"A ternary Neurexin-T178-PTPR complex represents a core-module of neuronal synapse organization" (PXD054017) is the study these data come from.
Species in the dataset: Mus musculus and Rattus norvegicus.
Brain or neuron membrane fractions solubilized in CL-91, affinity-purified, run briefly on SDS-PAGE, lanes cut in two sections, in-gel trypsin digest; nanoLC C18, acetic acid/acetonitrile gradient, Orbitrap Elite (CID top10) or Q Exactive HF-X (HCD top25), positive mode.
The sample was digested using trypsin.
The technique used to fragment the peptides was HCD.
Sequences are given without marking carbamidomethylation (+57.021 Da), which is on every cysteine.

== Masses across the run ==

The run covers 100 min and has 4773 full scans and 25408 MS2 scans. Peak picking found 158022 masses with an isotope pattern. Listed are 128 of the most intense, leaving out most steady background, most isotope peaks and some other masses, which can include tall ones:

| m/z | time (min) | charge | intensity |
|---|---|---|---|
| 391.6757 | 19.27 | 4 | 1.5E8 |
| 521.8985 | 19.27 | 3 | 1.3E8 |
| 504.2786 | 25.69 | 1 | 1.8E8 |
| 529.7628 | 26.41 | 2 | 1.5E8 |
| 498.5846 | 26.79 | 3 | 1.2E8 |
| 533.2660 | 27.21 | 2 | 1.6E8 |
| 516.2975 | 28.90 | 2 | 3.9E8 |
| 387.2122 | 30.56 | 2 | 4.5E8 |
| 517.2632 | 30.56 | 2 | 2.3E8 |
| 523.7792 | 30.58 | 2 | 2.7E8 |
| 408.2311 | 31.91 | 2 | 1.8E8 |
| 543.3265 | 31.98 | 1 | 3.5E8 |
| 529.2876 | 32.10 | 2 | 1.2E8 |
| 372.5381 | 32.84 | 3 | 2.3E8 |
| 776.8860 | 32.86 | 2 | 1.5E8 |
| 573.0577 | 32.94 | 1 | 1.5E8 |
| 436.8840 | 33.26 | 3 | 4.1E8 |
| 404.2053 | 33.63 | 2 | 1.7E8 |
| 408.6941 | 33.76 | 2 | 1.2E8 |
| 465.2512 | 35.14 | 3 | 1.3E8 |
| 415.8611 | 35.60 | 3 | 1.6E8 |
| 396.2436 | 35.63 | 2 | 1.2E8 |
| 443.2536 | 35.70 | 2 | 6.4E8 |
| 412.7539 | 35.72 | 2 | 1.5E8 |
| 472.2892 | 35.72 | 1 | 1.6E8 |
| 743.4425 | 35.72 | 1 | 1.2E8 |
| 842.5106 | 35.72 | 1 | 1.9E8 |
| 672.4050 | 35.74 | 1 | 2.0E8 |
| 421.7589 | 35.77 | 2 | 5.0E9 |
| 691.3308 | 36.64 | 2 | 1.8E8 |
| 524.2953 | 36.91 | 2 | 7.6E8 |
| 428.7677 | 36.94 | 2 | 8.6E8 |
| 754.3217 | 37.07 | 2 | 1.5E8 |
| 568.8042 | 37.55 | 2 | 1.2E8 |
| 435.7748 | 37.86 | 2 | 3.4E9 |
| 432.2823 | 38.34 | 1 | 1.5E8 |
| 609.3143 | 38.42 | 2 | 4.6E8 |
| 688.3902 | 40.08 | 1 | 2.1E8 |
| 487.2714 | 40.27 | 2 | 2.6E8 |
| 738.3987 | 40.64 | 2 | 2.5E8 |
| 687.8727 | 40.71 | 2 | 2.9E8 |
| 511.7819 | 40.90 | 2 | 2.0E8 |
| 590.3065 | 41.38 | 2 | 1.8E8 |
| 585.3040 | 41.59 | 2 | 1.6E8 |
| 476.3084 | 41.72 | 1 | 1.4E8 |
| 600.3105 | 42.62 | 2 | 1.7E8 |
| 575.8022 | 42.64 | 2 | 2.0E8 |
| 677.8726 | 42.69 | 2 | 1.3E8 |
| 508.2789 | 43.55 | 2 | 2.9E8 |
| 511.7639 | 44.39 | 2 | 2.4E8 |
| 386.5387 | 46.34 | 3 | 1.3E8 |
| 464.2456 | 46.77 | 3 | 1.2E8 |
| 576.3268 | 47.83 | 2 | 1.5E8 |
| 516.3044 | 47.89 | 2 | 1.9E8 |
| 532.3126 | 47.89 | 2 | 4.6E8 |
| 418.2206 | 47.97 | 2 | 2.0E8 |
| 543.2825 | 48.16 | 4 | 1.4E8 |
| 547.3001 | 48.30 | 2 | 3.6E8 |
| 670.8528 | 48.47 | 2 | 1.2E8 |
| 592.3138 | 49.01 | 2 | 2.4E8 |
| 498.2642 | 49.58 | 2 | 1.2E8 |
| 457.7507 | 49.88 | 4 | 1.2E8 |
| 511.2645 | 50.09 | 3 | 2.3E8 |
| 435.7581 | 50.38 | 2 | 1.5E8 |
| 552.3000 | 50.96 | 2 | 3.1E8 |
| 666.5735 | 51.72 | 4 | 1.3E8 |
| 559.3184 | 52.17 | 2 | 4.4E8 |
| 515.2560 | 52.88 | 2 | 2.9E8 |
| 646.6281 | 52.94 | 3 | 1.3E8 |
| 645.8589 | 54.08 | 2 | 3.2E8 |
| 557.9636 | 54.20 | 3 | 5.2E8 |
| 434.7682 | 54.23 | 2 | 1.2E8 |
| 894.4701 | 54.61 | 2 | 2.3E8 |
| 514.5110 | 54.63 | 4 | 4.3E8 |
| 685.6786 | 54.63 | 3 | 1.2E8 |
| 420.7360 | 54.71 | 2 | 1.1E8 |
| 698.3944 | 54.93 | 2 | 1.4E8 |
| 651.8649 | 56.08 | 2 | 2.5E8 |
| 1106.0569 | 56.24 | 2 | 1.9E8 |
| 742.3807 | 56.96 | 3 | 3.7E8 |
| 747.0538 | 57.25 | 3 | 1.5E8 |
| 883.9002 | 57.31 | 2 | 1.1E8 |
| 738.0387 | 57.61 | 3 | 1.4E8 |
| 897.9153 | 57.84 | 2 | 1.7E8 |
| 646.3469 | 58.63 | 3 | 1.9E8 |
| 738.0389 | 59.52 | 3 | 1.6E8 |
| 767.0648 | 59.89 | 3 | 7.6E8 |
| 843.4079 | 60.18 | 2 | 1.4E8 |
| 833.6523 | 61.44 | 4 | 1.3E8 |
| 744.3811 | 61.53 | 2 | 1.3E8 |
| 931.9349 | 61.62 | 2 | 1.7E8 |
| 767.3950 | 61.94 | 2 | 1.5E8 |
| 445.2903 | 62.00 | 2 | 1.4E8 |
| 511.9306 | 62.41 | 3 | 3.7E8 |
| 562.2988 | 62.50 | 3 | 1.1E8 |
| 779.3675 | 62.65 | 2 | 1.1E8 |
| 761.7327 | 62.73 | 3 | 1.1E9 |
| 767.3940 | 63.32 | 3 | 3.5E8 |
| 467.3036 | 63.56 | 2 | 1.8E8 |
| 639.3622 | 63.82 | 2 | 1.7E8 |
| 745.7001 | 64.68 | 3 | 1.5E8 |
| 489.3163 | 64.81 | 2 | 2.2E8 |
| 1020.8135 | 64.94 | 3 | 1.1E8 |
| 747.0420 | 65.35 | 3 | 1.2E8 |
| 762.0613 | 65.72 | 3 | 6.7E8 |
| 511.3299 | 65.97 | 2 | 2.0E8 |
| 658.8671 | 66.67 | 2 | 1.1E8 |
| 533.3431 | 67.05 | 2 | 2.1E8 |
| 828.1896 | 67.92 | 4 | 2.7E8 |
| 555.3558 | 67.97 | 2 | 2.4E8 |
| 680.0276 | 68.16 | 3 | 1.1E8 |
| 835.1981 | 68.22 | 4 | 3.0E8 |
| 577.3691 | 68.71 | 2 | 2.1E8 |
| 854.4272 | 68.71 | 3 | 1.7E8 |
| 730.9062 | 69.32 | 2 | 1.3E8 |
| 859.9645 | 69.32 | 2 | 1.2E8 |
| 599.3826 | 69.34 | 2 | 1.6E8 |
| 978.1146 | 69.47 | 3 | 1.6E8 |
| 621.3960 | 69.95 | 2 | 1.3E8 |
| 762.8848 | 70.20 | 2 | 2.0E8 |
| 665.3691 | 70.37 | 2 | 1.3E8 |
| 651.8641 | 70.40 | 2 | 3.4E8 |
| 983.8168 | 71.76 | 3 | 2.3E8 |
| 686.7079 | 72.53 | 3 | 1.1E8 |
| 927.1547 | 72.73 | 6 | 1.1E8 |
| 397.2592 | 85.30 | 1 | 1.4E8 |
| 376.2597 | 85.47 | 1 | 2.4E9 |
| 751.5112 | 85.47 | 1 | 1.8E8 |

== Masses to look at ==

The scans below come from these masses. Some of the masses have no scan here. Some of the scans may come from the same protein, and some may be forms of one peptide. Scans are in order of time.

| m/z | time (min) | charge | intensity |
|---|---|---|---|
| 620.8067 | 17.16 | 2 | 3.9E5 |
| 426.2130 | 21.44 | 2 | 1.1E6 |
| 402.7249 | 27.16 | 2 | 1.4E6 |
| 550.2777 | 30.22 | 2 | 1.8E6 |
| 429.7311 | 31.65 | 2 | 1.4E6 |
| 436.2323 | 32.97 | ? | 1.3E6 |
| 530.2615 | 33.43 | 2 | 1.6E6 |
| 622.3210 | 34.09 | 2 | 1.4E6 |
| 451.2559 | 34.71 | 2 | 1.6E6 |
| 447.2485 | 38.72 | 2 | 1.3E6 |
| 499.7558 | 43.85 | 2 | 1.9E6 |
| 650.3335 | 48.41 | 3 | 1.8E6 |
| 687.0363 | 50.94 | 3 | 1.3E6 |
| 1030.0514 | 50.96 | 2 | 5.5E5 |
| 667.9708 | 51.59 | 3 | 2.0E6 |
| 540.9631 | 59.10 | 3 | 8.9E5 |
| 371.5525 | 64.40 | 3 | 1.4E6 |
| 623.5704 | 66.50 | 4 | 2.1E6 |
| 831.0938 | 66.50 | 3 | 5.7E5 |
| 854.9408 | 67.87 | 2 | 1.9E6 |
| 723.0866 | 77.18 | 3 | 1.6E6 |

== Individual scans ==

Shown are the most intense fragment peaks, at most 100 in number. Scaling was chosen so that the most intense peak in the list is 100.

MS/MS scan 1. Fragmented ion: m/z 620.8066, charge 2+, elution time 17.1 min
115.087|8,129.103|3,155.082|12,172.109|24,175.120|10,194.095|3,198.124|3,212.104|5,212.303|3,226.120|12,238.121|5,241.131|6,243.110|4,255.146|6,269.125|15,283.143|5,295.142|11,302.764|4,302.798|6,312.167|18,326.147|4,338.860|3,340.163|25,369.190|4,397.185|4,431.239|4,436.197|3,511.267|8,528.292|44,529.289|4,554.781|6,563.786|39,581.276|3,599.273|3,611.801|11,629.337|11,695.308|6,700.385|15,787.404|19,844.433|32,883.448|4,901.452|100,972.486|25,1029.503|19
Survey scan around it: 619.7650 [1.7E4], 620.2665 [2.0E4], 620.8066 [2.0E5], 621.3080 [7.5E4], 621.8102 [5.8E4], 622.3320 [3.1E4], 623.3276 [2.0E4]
Best hit: GGPGAGGSATPGAQR
Match confidence: very high, 99%
Assigned peaks: 901.452 is y10, 528.292 is y5, 563.786 is y13(2+), 844.433 is y9, 340.163 is b5, 972.486 is y11, 1029.503 is y12, 787.404 is y8, 312.167 is a5, 269.125 is b4, 155.082 is internal-GP, 226.120 is internal-PGA, 611.801 is parent-H2O(2+), 629.337 is y6, 175.120 is y1, 511.267 is y5-NH3, 554.781 is y13-H2O(2+), 695.308 is b10-H2O, 241.131 is a4, 212.104 is b3, 283.143 is internal-GPGA, 431.239 is y4, 243.110 is internal-GAGG, 883.448 is y10-H2O, 397.185 is b6, 369.190 is a6, 436.197 is b7-H2O, 194.095 is b3-H2O

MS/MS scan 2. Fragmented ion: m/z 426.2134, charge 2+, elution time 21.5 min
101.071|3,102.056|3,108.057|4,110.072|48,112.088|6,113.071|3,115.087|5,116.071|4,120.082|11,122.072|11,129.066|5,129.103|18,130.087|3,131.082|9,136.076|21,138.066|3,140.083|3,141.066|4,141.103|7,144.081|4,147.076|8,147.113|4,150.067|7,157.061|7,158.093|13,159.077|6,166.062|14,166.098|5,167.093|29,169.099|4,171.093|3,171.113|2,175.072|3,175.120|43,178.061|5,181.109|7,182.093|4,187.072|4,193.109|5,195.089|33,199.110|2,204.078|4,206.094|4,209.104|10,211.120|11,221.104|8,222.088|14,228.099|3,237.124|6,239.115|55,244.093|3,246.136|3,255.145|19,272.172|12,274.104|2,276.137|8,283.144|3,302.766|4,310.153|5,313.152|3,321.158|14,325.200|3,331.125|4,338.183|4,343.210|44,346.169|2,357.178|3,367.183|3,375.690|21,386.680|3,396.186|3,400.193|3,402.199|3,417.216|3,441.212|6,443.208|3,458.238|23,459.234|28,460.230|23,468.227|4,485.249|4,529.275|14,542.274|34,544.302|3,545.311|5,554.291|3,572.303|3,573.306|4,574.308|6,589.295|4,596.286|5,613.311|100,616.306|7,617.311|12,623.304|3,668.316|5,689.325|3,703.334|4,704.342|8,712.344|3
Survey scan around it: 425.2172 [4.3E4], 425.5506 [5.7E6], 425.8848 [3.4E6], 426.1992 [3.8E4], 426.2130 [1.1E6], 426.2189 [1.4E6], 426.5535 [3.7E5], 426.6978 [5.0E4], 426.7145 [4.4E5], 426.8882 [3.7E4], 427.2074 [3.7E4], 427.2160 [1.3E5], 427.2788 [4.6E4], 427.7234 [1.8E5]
Best hit: THAGFYR
Match confidence: very high, 99%
Assigned peaks: 613.311 is y5, 239.115 is b2, 110.072 is imm H, 175.120 is y1, 542.274 is y4, 375.690 is y6(2+), 136.076 is imm Y, 321.158 is y2-NH3, 158.093 is y1-NH3, 120.082 is imm F, 211.120 is a2, 209.104 is internal-HA, 276.137 is internal-AGF, 221.104 is b2-H2O, 181.109 is internal-HA-CO, 112.088 is imm R-NH3, 310.153 is b3, 596.286 is y5-NH3, 129.066 is internal-AG, 485.249 is y3, 468.227 is y3-NH3, 338.183 is y2, 101.071 is internal-AG-CO
Probable second peptide in the scan: KSDAGISSADAPR (3+, m/z 425.55): 272.172 is y2, 343.210 is y3, 402.199 is b4, 458.238 is y4, 529.275 is y5, 572.303 is b6, 616.306 is y6

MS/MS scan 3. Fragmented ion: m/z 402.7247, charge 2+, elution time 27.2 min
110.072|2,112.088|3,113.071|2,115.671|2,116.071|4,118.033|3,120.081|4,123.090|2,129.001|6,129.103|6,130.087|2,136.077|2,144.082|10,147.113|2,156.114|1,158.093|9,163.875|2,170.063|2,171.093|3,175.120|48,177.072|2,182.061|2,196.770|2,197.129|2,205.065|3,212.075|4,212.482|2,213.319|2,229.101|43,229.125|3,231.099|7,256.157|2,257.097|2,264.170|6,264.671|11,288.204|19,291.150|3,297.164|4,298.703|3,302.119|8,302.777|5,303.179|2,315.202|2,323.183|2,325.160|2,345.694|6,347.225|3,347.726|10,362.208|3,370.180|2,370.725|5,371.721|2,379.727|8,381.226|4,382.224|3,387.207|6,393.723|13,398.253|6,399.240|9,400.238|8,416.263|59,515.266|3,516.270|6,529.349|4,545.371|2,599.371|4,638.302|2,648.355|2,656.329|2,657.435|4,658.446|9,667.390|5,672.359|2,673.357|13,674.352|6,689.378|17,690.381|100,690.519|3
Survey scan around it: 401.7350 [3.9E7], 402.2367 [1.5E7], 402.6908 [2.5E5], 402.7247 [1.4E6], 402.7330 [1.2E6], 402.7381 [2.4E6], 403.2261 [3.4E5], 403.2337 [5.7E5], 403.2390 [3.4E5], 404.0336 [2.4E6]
Best hit: M[Oxidation]GALLQR
Match confidence: high, 95%
Assigned peaks: 416.263 is y3, 175.120 is y1, 393.723 is parent-H2O(2+), 399.240 is y3-NH3, 158.093 is y1-NH3, 398.253 is y3-H2O, 370.725 is parent-CH4SO(2+), 529.349 is y4, 205.065 is b2, 112.088 is imm R-NH3, 303.179 is y2, 177.072 is a2

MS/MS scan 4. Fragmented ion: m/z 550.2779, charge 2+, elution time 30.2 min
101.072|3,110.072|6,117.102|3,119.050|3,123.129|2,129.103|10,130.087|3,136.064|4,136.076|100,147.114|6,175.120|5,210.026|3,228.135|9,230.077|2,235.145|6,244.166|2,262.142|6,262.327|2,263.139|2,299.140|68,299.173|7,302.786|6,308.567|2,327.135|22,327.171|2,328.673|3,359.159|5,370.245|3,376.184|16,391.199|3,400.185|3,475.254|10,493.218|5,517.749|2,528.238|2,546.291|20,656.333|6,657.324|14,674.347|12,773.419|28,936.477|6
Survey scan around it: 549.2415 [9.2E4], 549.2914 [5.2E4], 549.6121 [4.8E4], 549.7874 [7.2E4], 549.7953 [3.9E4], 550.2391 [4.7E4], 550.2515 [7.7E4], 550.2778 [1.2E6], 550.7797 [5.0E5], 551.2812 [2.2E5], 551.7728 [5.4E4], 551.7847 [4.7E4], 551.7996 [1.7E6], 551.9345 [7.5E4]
Best hit: YYVQAVNDK
Match confidence: very high, 99%
Assigned peaks: 136.076 is imm Y, 299.140 is a2, 773.419 is y7, 327.135 is b2, 546.291 is y5, 376.184 is y3, 657.324 is y6-NH3, 674.347 is y6, 475.254 is y4, 129.103 is y1-H2O, 228.135 is internal-VQ, 299.173 is internal-VQA, 147.114 is y1, 262.142 is y2, 936.477 is y8, 656.333 is y6-H2O, 235.145 is internal-YV-CO, 359.159 is y3-NH3, 400.185 is internal-AVND, 328.673 is y6-H2O(2+), 130.087 is y1-NH3, 101.072 is imm Q, 391.199 is internal-YVQ, 263.139 is internal-YV, 230.077 is internal-ND

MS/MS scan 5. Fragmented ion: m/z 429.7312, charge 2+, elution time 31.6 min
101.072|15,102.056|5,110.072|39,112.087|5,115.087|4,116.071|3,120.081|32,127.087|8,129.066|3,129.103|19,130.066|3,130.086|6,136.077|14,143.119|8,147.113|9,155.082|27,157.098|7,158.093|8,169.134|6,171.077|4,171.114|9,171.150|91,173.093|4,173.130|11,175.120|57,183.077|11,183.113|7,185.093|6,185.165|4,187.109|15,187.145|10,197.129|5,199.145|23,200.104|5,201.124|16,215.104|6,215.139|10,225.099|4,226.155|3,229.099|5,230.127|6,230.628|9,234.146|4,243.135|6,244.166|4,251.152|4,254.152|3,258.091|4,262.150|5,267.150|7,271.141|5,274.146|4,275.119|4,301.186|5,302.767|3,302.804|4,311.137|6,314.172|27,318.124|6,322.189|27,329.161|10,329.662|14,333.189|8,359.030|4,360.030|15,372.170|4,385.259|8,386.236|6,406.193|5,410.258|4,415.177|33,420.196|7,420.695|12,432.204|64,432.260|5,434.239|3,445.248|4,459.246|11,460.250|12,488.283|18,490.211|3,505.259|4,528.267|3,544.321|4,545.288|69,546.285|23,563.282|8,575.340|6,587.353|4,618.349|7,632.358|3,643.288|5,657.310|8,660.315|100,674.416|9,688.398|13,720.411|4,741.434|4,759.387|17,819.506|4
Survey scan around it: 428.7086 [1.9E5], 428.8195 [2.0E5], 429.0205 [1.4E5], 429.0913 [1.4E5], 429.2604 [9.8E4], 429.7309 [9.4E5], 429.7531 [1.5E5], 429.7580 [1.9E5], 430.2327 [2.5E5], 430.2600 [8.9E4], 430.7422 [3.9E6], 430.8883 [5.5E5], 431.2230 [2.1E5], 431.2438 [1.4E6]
Best hit: VVDIPCR
Match confidence: very high, 99%
Assigned peaks: 660.315 is y5, 171.150 is a2, 545.288 is y4, 432.204 is y3, 175.120 is y1, 415.177 is y3-NH3, 314.172 is b3, 199.145 is b2, 759.387 is y6, 187.109 is internal-VD-CO, 158.093 is y1-NH3, 215.104 is internal-VD, 318.124 is y2-NH3, 112.087 is imm R-NH3, 643.288 is y5-NH3, 258.091 is internal-PC, 528.267 is y4-NH3

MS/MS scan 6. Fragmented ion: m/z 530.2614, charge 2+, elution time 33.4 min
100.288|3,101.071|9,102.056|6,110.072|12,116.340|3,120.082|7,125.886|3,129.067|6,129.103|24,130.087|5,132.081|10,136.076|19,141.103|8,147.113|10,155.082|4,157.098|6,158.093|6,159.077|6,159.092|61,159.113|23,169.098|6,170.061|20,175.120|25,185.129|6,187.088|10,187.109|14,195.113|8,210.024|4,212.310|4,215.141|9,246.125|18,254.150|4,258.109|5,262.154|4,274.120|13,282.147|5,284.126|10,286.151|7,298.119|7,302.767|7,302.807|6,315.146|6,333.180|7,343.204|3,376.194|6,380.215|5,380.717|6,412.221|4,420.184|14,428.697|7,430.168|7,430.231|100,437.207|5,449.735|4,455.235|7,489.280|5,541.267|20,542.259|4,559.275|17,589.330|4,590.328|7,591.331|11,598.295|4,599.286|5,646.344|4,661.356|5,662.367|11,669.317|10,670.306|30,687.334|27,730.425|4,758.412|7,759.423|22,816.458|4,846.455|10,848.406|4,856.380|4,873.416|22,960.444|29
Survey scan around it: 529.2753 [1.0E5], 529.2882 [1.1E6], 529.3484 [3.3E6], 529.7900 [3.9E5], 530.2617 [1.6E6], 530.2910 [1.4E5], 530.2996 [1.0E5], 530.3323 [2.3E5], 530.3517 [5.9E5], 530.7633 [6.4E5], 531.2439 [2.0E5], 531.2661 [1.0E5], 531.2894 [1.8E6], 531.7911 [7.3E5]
Best hit: VSWQEPGEK
Match confidence: very high, 99%
Assigned peaks: 430.231 is y4, 159.092 is imm W, 670.306 is y6-NH3, 960.444 is y8, 687.334 is y6, 129.103 is y1-H2O, 159.113 is a2, 873.416 is y7, 541.267 is y5-H2O, 246.125 is internal-SW-CO, 559.275 is y5, 187.109 is b2, 274.120 is internal-SW, 147.113 is y1, 669.317 is y6-H2O, 284.126 is internal-EPG, 101.071 is imm Q, 333.180 is y3, 428.697 is y7-NH3(2+), 169.098 is b2-H2O, 102.056 is imm E, 315.146 is internal-WQ, 437.207 is y7(2+), 258.109 is internal-QE, 130.087 is y1-NH3, 412.221 is y4-H2O, 856.380 is y7-NH3, 155.082 is internal-PG

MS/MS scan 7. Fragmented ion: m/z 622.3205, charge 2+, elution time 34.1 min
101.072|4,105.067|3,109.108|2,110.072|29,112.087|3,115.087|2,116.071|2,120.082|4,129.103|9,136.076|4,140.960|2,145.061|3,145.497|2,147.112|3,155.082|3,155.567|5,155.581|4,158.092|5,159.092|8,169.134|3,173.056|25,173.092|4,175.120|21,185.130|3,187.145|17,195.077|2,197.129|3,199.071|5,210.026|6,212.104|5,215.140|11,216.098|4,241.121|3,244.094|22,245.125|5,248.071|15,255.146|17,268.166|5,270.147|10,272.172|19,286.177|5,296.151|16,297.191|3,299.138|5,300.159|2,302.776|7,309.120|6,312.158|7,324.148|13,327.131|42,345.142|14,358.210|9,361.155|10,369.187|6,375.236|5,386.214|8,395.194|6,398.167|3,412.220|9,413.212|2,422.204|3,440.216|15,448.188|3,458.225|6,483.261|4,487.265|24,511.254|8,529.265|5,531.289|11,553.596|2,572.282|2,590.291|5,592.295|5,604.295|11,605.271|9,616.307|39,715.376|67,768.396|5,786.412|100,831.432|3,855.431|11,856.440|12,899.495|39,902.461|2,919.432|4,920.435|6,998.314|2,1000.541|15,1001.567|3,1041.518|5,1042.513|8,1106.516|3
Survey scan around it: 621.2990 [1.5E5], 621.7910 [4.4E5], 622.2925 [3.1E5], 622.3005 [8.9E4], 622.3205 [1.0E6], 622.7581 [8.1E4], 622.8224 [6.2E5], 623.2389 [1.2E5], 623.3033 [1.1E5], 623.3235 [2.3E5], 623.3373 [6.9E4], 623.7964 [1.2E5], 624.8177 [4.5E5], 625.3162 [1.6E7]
Best hit: DGATLAVETNPR
Match confidence: very high, 99%
Assigned peaks: 786.412 is y7, 715.376 is y6, 327.131 is b4-H2O, 899.495 is y8, 616.307 is y5, 173.056 is b2, 487.265 is y4, 244.094 is b3, 175.120 is y1, 272.172 is y2, 187.145 is internal-TL-CO, 255.146 is y2-NH3, 1000.541 is y9, 440.216 is b5-H2O, 345.142 is b4, 215.140 is internal-TL, 511.254 is b6-H2O, 386.214 is y3, 369.187 is y3-NH3, 458.225 is b5, 529.265 is b6, 212.104 is internal-NP, 286.177 is internal-ATL, 768.396 is y7-H2O, 268.166 is internal-ATL-H2O, 158.092 is y1-NH3, 173.092 is internal-AT, 216.098 is a3, 197.129 is internal-TL-H2O, 155.082 is internal-AT-H2O, 145.061 is a2, 112.087 is imm R-NH3, 185.130 is internal-LA, 300.159 is internal-AVE

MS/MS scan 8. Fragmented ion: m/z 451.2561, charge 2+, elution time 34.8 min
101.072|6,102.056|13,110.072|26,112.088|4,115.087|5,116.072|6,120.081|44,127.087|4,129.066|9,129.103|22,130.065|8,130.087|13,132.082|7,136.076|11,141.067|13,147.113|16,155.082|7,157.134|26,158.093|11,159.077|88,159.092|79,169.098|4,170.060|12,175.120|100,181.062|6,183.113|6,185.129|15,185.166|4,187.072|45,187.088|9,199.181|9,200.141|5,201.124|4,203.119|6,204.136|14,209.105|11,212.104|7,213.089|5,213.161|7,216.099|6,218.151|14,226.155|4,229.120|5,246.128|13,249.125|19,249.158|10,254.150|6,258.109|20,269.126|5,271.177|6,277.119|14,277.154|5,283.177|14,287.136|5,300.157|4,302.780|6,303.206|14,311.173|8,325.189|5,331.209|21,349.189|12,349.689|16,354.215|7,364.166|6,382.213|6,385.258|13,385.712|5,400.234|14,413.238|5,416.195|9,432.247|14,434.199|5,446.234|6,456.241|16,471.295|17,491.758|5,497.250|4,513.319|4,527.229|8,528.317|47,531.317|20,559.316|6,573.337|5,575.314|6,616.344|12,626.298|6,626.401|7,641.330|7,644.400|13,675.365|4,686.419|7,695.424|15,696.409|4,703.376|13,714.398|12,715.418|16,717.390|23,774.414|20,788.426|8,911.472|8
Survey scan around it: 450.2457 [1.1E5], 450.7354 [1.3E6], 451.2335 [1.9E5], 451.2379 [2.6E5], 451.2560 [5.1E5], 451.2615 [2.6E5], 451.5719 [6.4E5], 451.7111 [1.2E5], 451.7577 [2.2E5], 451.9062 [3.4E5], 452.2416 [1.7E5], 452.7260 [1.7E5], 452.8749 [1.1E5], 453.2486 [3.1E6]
Best hit: DAALVEVGK
Match confidence: very high, 99%
Assigned peaks: 159.077 is a2, 187.072 is b2, 129.103 is y1-H2O, 531.317 is y5, 258.109 is b3, 147.113 is y1, 204.136 is y2, 303.206 is y3, 432.247 is y4, 644.400 is y6, 130.087 is y1-NH3, 102.056 is imm E
Probable second peptide in the scan: AGELAHAQEALSR (3+, m/z 451.57): 129.066 is b2, 175.120 is y1, 575.314 is y5, 703.376 is y6, 774.414 is y7, 911.472 is y8

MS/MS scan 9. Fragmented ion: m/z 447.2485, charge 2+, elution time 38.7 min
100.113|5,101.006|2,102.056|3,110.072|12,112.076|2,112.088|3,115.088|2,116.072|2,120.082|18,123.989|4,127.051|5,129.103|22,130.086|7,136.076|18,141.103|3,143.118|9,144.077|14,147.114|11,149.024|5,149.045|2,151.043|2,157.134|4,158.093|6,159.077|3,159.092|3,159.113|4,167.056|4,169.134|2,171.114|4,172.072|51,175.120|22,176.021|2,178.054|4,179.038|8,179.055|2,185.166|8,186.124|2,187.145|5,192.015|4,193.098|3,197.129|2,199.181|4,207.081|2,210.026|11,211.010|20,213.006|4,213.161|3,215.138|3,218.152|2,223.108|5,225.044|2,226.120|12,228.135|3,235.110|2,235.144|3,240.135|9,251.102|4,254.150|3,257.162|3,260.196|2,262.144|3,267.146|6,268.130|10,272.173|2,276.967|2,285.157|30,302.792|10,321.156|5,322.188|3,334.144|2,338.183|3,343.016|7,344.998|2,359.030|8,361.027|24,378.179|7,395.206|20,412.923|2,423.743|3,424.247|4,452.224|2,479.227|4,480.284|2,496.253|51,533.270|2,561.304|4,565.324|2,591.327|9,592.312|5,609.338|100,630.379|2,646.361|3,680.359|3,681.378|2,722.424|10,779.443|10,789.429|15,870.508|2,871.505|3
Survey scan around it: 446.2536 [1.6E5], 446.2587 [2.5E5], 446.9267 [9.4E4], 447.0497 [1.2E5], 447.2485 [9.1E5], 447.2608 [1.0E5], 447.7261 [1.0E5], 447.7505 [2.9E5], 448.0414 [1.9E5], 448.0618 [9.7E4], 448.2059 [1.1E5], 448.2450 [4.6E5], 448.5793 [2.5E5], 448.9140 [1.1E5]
Best hit: NGILTGYR
Match confidence: very high, 99%
Assigned peaks: 609.338 is y5, 496.253 is y4, 172.072 is b2, 285.157 is b3, 175.120 is y1, 395.206 is y3, 136.076 is imm Y, 144.077 is a2, 779.443 is y7, 722.424 is y6, 268.130 is b3-NH3, 143.118 is internal-GI-CO, 591.327 is y5-H2O, 378.179 is y3-NH3, 267.146 is b3-H2O, 158.093 is y1-NH3, 321.156 is y2-NH3, 592.312 is y5-NH3, 187.145 is internal-LT-CO, 479.227 is y4-NH3, 171.114 is internal-GI, 215.138 is internal-LT, 112.088 is imm R-NH3, 257.162 is a3, 159.077 is internal-TG, 338.183 is y2, 197.129 is internal-LT-H2O

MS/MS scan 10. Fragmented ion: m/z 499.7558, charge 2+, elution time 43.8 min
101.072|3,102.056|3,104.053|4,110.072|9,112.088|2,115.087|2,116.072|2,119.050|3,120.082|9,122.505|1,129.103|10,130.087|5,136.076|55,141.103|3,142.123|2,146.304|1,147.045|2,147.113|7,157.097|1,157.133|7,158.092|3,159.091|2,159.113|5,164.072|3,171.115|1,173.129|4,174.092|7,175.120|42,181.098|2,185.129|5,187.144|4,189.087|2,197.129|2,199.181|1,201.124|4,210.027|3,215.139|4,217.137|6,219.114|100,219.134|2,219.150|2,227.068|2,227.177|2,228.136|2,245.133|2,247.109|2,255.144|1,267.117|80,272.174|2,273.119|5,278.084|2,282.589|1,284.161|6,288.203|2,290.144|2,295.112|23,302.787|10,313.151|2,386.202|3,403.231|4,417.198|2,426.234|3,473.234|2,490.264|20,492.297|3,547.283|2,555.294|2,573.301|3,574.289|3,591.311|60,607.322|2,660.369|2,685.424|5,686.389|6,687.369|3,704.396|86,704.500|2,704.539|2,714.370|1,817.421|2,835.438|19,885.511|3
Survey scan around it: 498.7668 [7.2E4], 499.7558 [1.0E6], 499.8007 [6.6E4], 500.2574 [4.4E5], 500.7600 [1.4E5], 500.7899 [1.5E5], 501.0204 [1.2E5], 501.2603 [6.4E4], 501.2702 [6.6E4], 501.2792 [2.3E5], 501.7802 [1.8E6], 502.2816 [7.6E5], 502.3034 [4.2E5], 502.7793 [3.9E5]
Best hit: YMITSLDR
Match confidence: very high, 99%
Assigned peaks: 704.396 is y6, 267.117 is a2, 591.311 is y5, 136.076 is imm Y, 175.120 is y1, 295.112 is b2, 490.264 is y4, 835.438 is y7, 686.389 is y6-H2O, 217.137 is internal-MI-CO, 273.119 is y2-NH3, 104.053 is imm M, 215.139 is internal-IT, 201.124 is internal-SL, 403.231 is y3, 187.144 is internal-IT-CO, 173.129 is internal-SL-CO, 158.092 is y1-NH3, 573.301 is y5-H2O, 687.369 is y6-NH3, 386.202 is y3-NH3, 574.289 is y5-NH3, 197.129 is internal-IT-H2O, 290.144 is y2, 473.234 is y4-NH3, 245.133 is internal-MI, 189.087 is internal-TS, 112.088 is imm R-NH3, 417.198 is internal-TSLD, 817.421 is y7-H2O

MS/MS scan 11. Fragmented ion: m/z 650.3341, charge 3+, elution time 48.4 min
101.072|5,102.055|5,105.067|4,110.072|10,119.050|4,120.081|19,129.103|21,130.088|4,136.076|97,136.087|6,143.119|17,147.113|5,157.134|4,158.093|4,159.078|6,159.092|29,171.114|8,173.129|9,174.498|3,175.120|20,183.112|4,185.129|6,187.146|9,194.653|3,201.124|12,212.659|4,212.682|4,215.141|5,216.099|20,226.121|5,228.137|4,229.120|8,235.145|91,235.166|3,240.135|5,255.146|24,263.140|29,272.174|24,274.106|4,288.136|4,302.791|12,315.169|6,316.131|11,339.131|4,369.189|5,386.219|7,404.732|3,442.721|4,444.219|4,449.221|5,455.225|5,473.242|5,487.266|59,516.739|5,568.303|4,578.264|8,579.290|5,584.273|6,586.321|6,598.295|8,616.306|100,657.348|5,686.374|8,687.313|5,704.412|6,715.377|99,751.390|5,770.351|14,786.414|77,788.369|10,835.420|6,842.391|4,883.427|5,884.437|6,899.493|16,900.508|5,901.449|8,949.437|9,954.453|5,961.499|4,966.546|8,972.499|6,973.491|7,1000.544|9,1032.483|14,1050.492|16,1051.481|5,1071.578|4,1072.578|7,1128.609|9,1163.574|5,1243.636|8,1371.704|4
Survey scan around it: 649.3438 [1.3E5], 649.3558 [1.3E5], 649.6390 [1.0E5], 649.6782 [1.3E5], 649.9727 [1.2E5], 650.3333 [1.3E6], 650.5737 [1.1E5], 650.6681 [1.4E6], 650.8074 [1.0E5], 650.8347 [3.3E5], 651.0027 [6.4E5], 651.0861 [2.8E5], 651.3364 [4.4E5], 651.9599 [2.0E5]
Relative to scan 7, the neutral mass is about 705.35 Da heavier. The peaks in common include scan 7's y2, y3, y4, y5, y6, y7, y8 and y9. Shifted by that mass: that scan's b3 to 949.437 (b8 here), b4 to 1050.492 (b9 here), b5 to 1163.574 (b10 here).
Best hit: YVWEKDGATLAVETNPR
Match confidence: very high, 99%
Assigned peaks: 616.306 is y5, 715.377 is y6, 136.076 is imm Y, 235.145 is a2, 786.414 is y7, 487.266 is y4, 159.092 is imm W, 263.140 is b2, 272.174 is y2, 255.146 is y2-NH3, 175.120 is y1, 216.099 is internal-TN, 143.119 is internal-AV-CO, 899.493 is y8, 1050.492 is b9, 1032.483 is b9-H2O, 201.124 is internal-VE-CO, 316.131 is internal-WE, 187.146 is internal-TL-CO, 949.437 is b8, 1000.544 is y9, 1128.609 is y11, 686.374 is y13(2+), 171.114 is internal-AV, 598.295 is y5-H2O, 229.120 is internal-VE, 1243.636 is y12, 578.264 is b4, 386.219 is y3, 835.420 is y15-NH3(2+), 185.129 is internal-LA, 102.055 is imm E, 215.141 is internal-TL, 369.189 is y3-NH3, 449.221 is b3, 516.739 is b9-H2O(2+), 1163.574 is b10, 288.136 is internal-WE-CO, 1371.704 is y13, 158.093 is y1-NH3, 1071.578 is y10, 157.134 is internal-LA-CO

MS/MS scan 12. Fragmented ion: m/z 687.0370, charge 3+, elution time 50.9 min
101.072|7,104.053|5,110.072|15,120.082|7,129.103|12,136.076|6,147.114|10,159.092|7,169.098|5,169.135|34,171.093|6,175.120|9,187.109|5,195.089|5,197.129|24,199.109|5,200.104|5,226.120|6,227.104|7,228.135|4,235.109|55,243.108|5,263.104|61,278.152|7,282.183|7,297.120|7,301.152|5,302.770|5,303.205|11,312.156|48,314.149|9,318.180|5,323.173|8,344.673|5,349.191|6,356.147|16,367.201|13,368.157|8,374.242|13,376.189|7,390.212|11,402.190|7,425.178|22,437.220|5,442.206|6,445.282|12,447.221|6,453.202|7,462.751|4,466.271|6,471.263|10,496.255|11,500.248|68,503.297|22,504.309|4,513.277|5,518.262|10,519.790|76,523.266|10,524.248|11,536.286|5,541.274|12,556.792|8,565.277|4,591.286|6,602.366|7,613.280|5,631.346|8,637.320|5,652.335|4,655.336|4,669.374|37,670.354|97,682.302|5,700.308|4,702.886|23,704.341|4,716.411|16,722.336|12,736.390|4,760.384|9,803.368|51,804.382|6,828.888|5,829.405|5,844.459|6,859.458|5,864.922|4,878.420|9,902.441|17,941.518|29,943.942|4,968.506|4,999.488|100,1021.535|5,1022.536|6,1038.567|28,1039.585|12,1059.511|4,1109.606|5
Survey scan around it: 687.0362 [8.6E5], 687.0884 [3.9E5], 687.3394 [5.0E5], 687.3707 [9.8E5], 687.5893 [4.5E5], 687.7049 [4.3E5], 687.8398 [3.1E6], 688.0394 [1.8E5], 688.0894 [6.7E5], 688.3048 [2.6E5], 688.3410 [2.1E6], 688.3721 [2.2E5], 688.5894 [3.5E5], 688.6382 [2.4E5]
Best hit: VSLPEEPPTAPPQNVIASGR
Match confidence: very high, 99%
Assigned peaks: 519.790 is y10(2+), 941.518 is y9, 1038.567 is y10, 702.886 is y14(2+), 503.297 is y5, 716.411 is y7, 390.212 is y4, 471.263 is y9(2+), 175.120 is y1, 101.072 is imm Q, 282.183 is b3-H2O, 602.366 is y6, 844.459 is y8, 1022.536 is b10+i, 1021.535 is b10, 637.320 is b6-H2O, 187.109 is b2, 169.098 is b2-H2O, 1109.606 is y11, 655.336 is b6, 462.751 is y9-NH3(2+)

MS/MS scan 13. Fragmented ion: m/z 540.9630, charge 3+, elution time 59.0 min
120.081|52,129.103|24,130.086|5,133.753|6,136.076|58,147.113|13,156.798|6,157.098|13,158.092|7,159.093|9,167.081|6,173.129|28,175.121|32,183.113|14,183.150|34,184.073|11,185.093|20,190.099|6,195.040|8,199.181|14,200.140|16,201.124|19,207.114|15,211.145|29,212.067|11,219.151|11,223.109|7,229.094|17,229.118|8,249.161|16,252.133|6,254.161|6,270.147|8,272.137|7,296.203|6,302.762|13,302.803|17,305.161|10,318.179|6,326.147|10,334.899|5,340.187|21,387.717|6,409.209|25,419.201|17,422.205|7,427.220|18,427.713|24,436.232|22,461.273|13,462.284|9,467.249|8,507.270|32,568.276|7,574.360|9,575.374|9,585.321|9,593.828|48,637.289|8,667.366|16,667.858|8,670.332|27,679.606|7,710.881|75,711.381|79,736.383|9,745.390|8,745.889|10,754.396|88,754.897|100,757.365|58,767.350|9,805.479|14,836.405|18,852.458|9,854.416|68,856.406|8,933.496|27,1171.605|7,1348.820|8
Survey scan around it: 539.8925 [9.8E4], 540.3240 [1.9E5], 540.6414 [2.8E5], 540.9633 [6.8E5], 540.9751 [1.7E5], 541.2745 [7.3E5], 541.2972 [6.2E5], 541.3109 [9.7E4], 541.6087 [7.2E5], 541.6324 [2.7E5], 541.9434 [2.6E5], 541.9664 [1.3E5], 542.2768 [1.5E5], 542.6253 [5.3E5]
Best hit: ISSFPRPQVTWFR
Match confidence: very high, 99%
Assigned peaks: 754.897 is y12(2+)+i, 754.396 is y12(2+), 711.381 is y11(2+)+i, 710.881 is y11(2+), 120.081 is imm F, 593.828 is y9(2+), 175.121 is y1, 173.129 is a2, 933.496 is y7, 201.124 is b2, 667.366 is y10(2+), 183.113 is b2-H2O, 745.889 is y12-NH3(2+), 305.161 is y4(2+), 585.321 is y9-NH3(2+), 159.093 is imm W, 270.147 is b3-H2O, 745.390 is y12-H2O(2+), 467.249 is y7(2+), 158.092 is y1-NH3
Probable second peptide in the scan: NNPIESIPSYAFNR (3+, m/z 541.27): 229.094 is b2, 326.147 is b3, 436.232 is y3, 507.270 is y4, 568.276 is b5, 670.332 is y5, 757.365 is y6, 854.416 is y7

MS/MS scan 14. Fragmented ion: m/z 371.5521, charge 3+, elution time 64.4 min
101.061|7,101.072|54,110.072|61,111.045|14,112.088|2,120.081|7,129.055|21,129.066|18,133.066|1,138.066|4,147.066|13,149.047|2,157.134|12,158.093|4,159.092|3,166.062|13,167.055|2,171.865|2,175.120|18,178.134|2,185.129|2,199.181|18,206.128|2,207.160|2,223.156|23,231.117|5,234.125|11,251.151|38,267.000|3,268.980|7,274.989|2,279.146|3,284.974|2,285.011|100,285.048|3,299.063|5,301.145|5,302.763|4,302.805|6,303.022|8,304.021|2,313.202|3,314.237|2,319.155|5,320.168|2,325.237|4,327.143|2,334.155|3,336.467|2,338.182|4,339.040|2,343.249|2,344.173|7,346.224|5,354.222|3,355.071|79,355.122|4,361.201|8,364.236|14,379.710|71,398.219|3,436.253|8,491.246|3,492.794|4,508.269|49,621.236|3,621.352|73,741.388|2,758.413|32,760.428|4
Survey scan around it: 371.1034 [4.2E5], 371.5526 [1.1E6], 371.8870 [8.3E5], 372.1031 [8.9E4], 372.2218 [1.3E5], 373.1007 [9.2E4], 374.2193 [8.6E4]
Best hit: GALIHLFWR
Match confidence: very high, 99%
Assigned peaks: 621.352 is y4, 379.710 is y5(2+), 110.072 is imm H, 101.072 is a2, 508.269 is y3, 251.151 is internal-IH, 758.413 is y5, 223.156 is internal-IH-CO, 129.066 is b2, 175.120 is y1, 364.236 is internal-LIH, 157.134 is internal-AL-CO, 436.253 is y6(2+), 361.201 is y2, 344.173 is y2-NH3, 120.081 is imm F, 492.794 is y7(2+), 158.093 is y1-NH3, 159.092 is imm W, 334.155 is internal-FW, 491.246 is y3-NH3, 398.219 is internal-HLF, 185.129 is internal-AL, 112.088 is imm R-NH3, 741.388 is y5-NH3

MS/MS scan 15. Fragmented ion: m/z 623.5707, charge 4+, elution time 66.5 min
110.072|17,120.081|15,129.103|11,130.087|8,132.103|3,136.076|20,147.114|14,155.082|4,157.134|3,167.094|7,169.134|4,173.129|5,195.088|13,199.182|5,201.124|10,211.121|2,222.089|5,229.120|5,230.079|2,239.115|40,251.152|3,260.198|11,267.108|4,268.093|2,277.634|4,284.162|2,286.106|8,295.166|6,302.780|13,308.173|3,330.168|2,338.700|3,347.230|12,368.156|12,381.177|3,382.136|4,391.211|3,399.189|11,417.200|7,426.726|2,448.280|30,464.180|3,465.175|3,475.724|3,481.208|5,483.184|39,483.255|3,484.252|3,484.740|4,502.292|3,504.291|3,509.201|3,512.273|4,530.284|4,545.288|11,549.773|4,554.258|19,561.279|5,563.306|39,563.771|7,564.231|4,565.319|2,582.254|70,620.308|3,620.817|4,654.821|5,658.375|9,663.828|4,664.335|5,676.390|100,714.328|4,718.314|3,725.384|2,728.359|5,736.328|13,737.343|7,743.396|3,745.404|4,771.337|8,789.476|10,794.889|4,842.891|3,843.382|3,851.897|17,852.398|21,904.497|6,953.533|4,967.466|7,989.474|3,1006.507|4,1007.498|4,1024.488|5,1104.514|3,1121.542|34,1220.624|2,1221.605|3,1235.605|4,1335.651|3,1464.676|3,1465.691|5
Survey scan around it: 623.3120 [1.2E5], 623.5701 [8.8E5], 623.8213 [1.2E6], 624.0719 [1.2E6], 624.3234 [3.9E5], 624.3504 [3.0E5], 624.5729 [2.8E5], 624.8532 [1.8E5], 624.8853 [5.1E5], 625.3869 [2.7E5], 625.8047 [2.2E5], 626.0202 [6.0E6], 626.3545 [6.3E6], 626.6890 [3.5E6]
Best hit: THEDVPGPVGHLSFNDILDTSLK
Match confidence: very high, 99%
Assigned peaks: 676.390 is y6, 582.254 is b5, 239.115 is b2, 563.306 is y5, 483.184 is b4, 448.280 is y4, 852.398 is b16(2+)+i, 554.258 is a5, 110.072 is imm H, 851.897 is b16(2+), 120.081 is imm F, 147.114 is y1, 736.328 is b7, 195.088 is internal-GH, 368.156 is b3, 347.230 is y3, 545.288 is y5-H2O, 260.198 is y2, 129.103 is y1-H2O, 789.476 is y7, 201.124 is internal-LS, 658.375 is y6-H2O, 130.087 is y1-NH3, 417.200 is b8(2+), 563.771 is b11(2+), 167.094 is internal-GH-CO, 904.497 is y8, 229.120 is internal-DI, 173.129 is internal-LS-CO, 728.359 is b14-H2O(2+), 654.821 is b13-H2O(2+), 664.335 is b13(2+)+i, 481.208 is internal-HEDV, 382.136 is internal-HED, 663.828 is b13(2+), 155.082 is internal-PG, 1235.605 is y11-NH3, 267.108 is internal-HE, 504.291 is internal-PVGHL, 843.382 is b16-NH3(2+), 989.474 is b10, 620.308 is b12(2+), 308.173 is internal-GHL, 842.891 is b16-H2O(2+), 338.700 is y6(2+), 251.152 is internal-HL, 1221.605 is b12-H2O, 464.180 is internal-SFND, 391.211 is internal-PVGH, 465.175 is b4-H2O, 718.314 is b7-H2O, 211.121 is a2, 230.079 is internal-ND, 330.168 is internal-LDT

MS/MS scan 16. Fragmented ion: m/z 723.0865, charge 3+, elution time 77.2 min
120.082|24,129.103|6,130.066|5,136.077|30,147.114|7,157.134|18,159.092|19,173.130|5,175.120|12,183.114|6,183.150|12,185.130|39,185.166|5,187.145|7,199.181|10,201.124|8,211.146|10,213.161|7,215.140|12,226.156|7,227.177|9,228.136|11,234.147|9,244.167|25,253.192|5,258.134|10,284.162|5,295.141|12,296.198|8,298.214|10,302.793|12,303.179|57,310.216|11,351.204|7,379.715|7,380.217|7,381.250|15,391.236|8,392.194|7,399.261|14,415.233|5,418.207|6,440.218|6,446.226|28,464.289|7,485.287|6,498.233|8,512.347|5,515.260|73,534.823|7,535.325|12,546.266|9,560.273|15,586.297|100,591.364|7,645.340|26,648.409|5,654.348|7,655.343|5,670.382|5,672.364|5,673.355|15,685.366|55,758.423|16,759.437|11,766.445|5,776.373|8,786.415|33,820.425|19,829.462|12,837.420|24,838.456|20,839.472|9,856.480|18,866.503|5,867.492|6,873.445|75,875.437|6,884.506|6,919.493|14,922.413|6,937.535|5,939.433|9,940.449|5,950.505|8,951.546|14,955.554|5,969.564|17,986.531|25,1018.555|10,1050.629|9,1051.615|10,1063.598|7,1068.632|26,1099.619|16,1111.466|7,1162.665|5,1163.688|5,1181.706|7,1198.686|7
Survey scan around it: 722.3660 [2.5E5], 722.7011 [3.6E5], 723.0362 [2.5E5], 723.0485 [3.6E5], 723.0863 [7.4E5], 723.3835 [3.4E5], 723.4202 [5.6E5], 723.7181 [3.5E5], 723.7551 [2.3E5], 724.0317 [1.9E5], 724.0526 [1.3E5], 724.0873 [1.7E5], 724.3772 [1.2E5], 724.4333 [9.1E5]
Best hit: IAITLENTLVILSTVAPDAGR
Match confidence: very high, 99%
Assigned peaks: 586.297 is y6, 873.445 is y9, 515.260 is y5, 303.179 is y3, 685.366 is y7, 185.130 is b2, 786.415 is y8, 1068.632 is b10, 986.531 is y10, 856.480 is b8, 157.134 is a2, 969.564 is b9, 1099.619 is y11, 381.250 is b4-H2O, 399.261 is b4, 175.120 is y1, 215.140 is internal-IT, 298.214 is b3, 199.181 is internal-IL-CO, 258.134 is y5(2+), 1051.615 is b10-NH3, 1050.629 is b10-H2O, 227.177 is internal-IL, 498.233 is y5-NH3, 201.124 is internal-LS, 213.161 is internal-LV, 1198.686 is y12, 187.145 is internal-IT-CO, 418.207 is y4, 183.114 is internal-LS-H2O, 173.130 is internal-LS-CO, 512.347 is b5, 185.166 is internal-LV-CO

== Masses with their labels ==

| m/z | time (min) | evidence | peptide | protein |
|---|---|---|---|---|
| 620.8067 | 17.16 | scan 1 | GGPGAGGSATPGAQR | Xkr6 |
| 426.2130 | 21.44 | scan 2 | THAGFYR | Sdk2 |
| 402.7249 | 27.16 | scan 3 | M[Oxidation]GALLQR | Sdk2 (or a close relative) |
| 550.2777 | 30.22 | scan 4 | YYVQAVNDK | Sdk2 |
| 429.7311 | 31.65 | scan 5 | VVDIPCR | Sdk2 |
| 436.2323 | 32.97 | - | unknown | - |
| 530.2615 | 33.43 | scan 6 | VSWQEPGEK | Sdk2 |
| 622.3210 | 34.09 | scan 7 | DGATLAVETNPR | Sdk2 |
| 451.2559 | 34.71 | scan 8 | DAALVEVGK | Sdk2 |
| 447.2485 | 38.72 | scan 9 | NGILTGYR | Sdk2 |
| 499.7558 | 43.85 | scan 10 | YMITSLDR | Sdk2 |
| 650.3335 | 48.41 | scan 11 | YVWEKDGATLAVETNPR | Sdk2 |
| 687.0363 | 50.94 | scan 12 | VSLPEEPPTAPPQNVIASGR | Sdk2 |
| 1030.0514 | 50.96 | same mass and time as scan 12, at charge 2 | VSLPEEPPTAPPQNVIASGR | Sdk2 |
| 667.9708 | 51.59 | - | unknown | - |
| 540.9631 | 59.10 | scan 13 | ISSFPRPQVTWFR | Sdk2 |
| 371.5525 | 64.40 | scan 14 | GALIHLFWR | Xkr6 |
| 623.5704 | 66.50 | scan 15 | THEDVPGPVGHLSFNDILDTSLK | Sdk2 |
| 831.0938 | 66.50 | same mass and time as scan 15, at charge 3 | THEDVPGPVGHLSFNDILDTSLK | Sdk2 |
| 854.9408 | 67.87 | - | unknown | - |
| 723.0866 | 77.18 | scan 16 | IAITLENTLVILSTVAPDAGR | Sdk2 |

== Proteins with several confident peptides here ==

- Scans 1 and 14: 2 peptides of XK-related protein 6 (Xkr6, E9Q6C8, Mus musculus). These scans cover residues 215-229 and 353-361 of its 638 residues.
- Scans 2, 3, 4, 5, 6, 7, 8, 9, 10, 11, 12, 13, 15 and 16: 14 peptides of Protein sidekick-2 (Sdk2, Q6V4S5, Mus musculus). These scans cover residues 80-94, 101-107, 141-153, 164-193, 329-335, 349-357, 533-549, 687-706 and 894-933 of its 2176 residues. 1 of the peptides could also come from a close relative.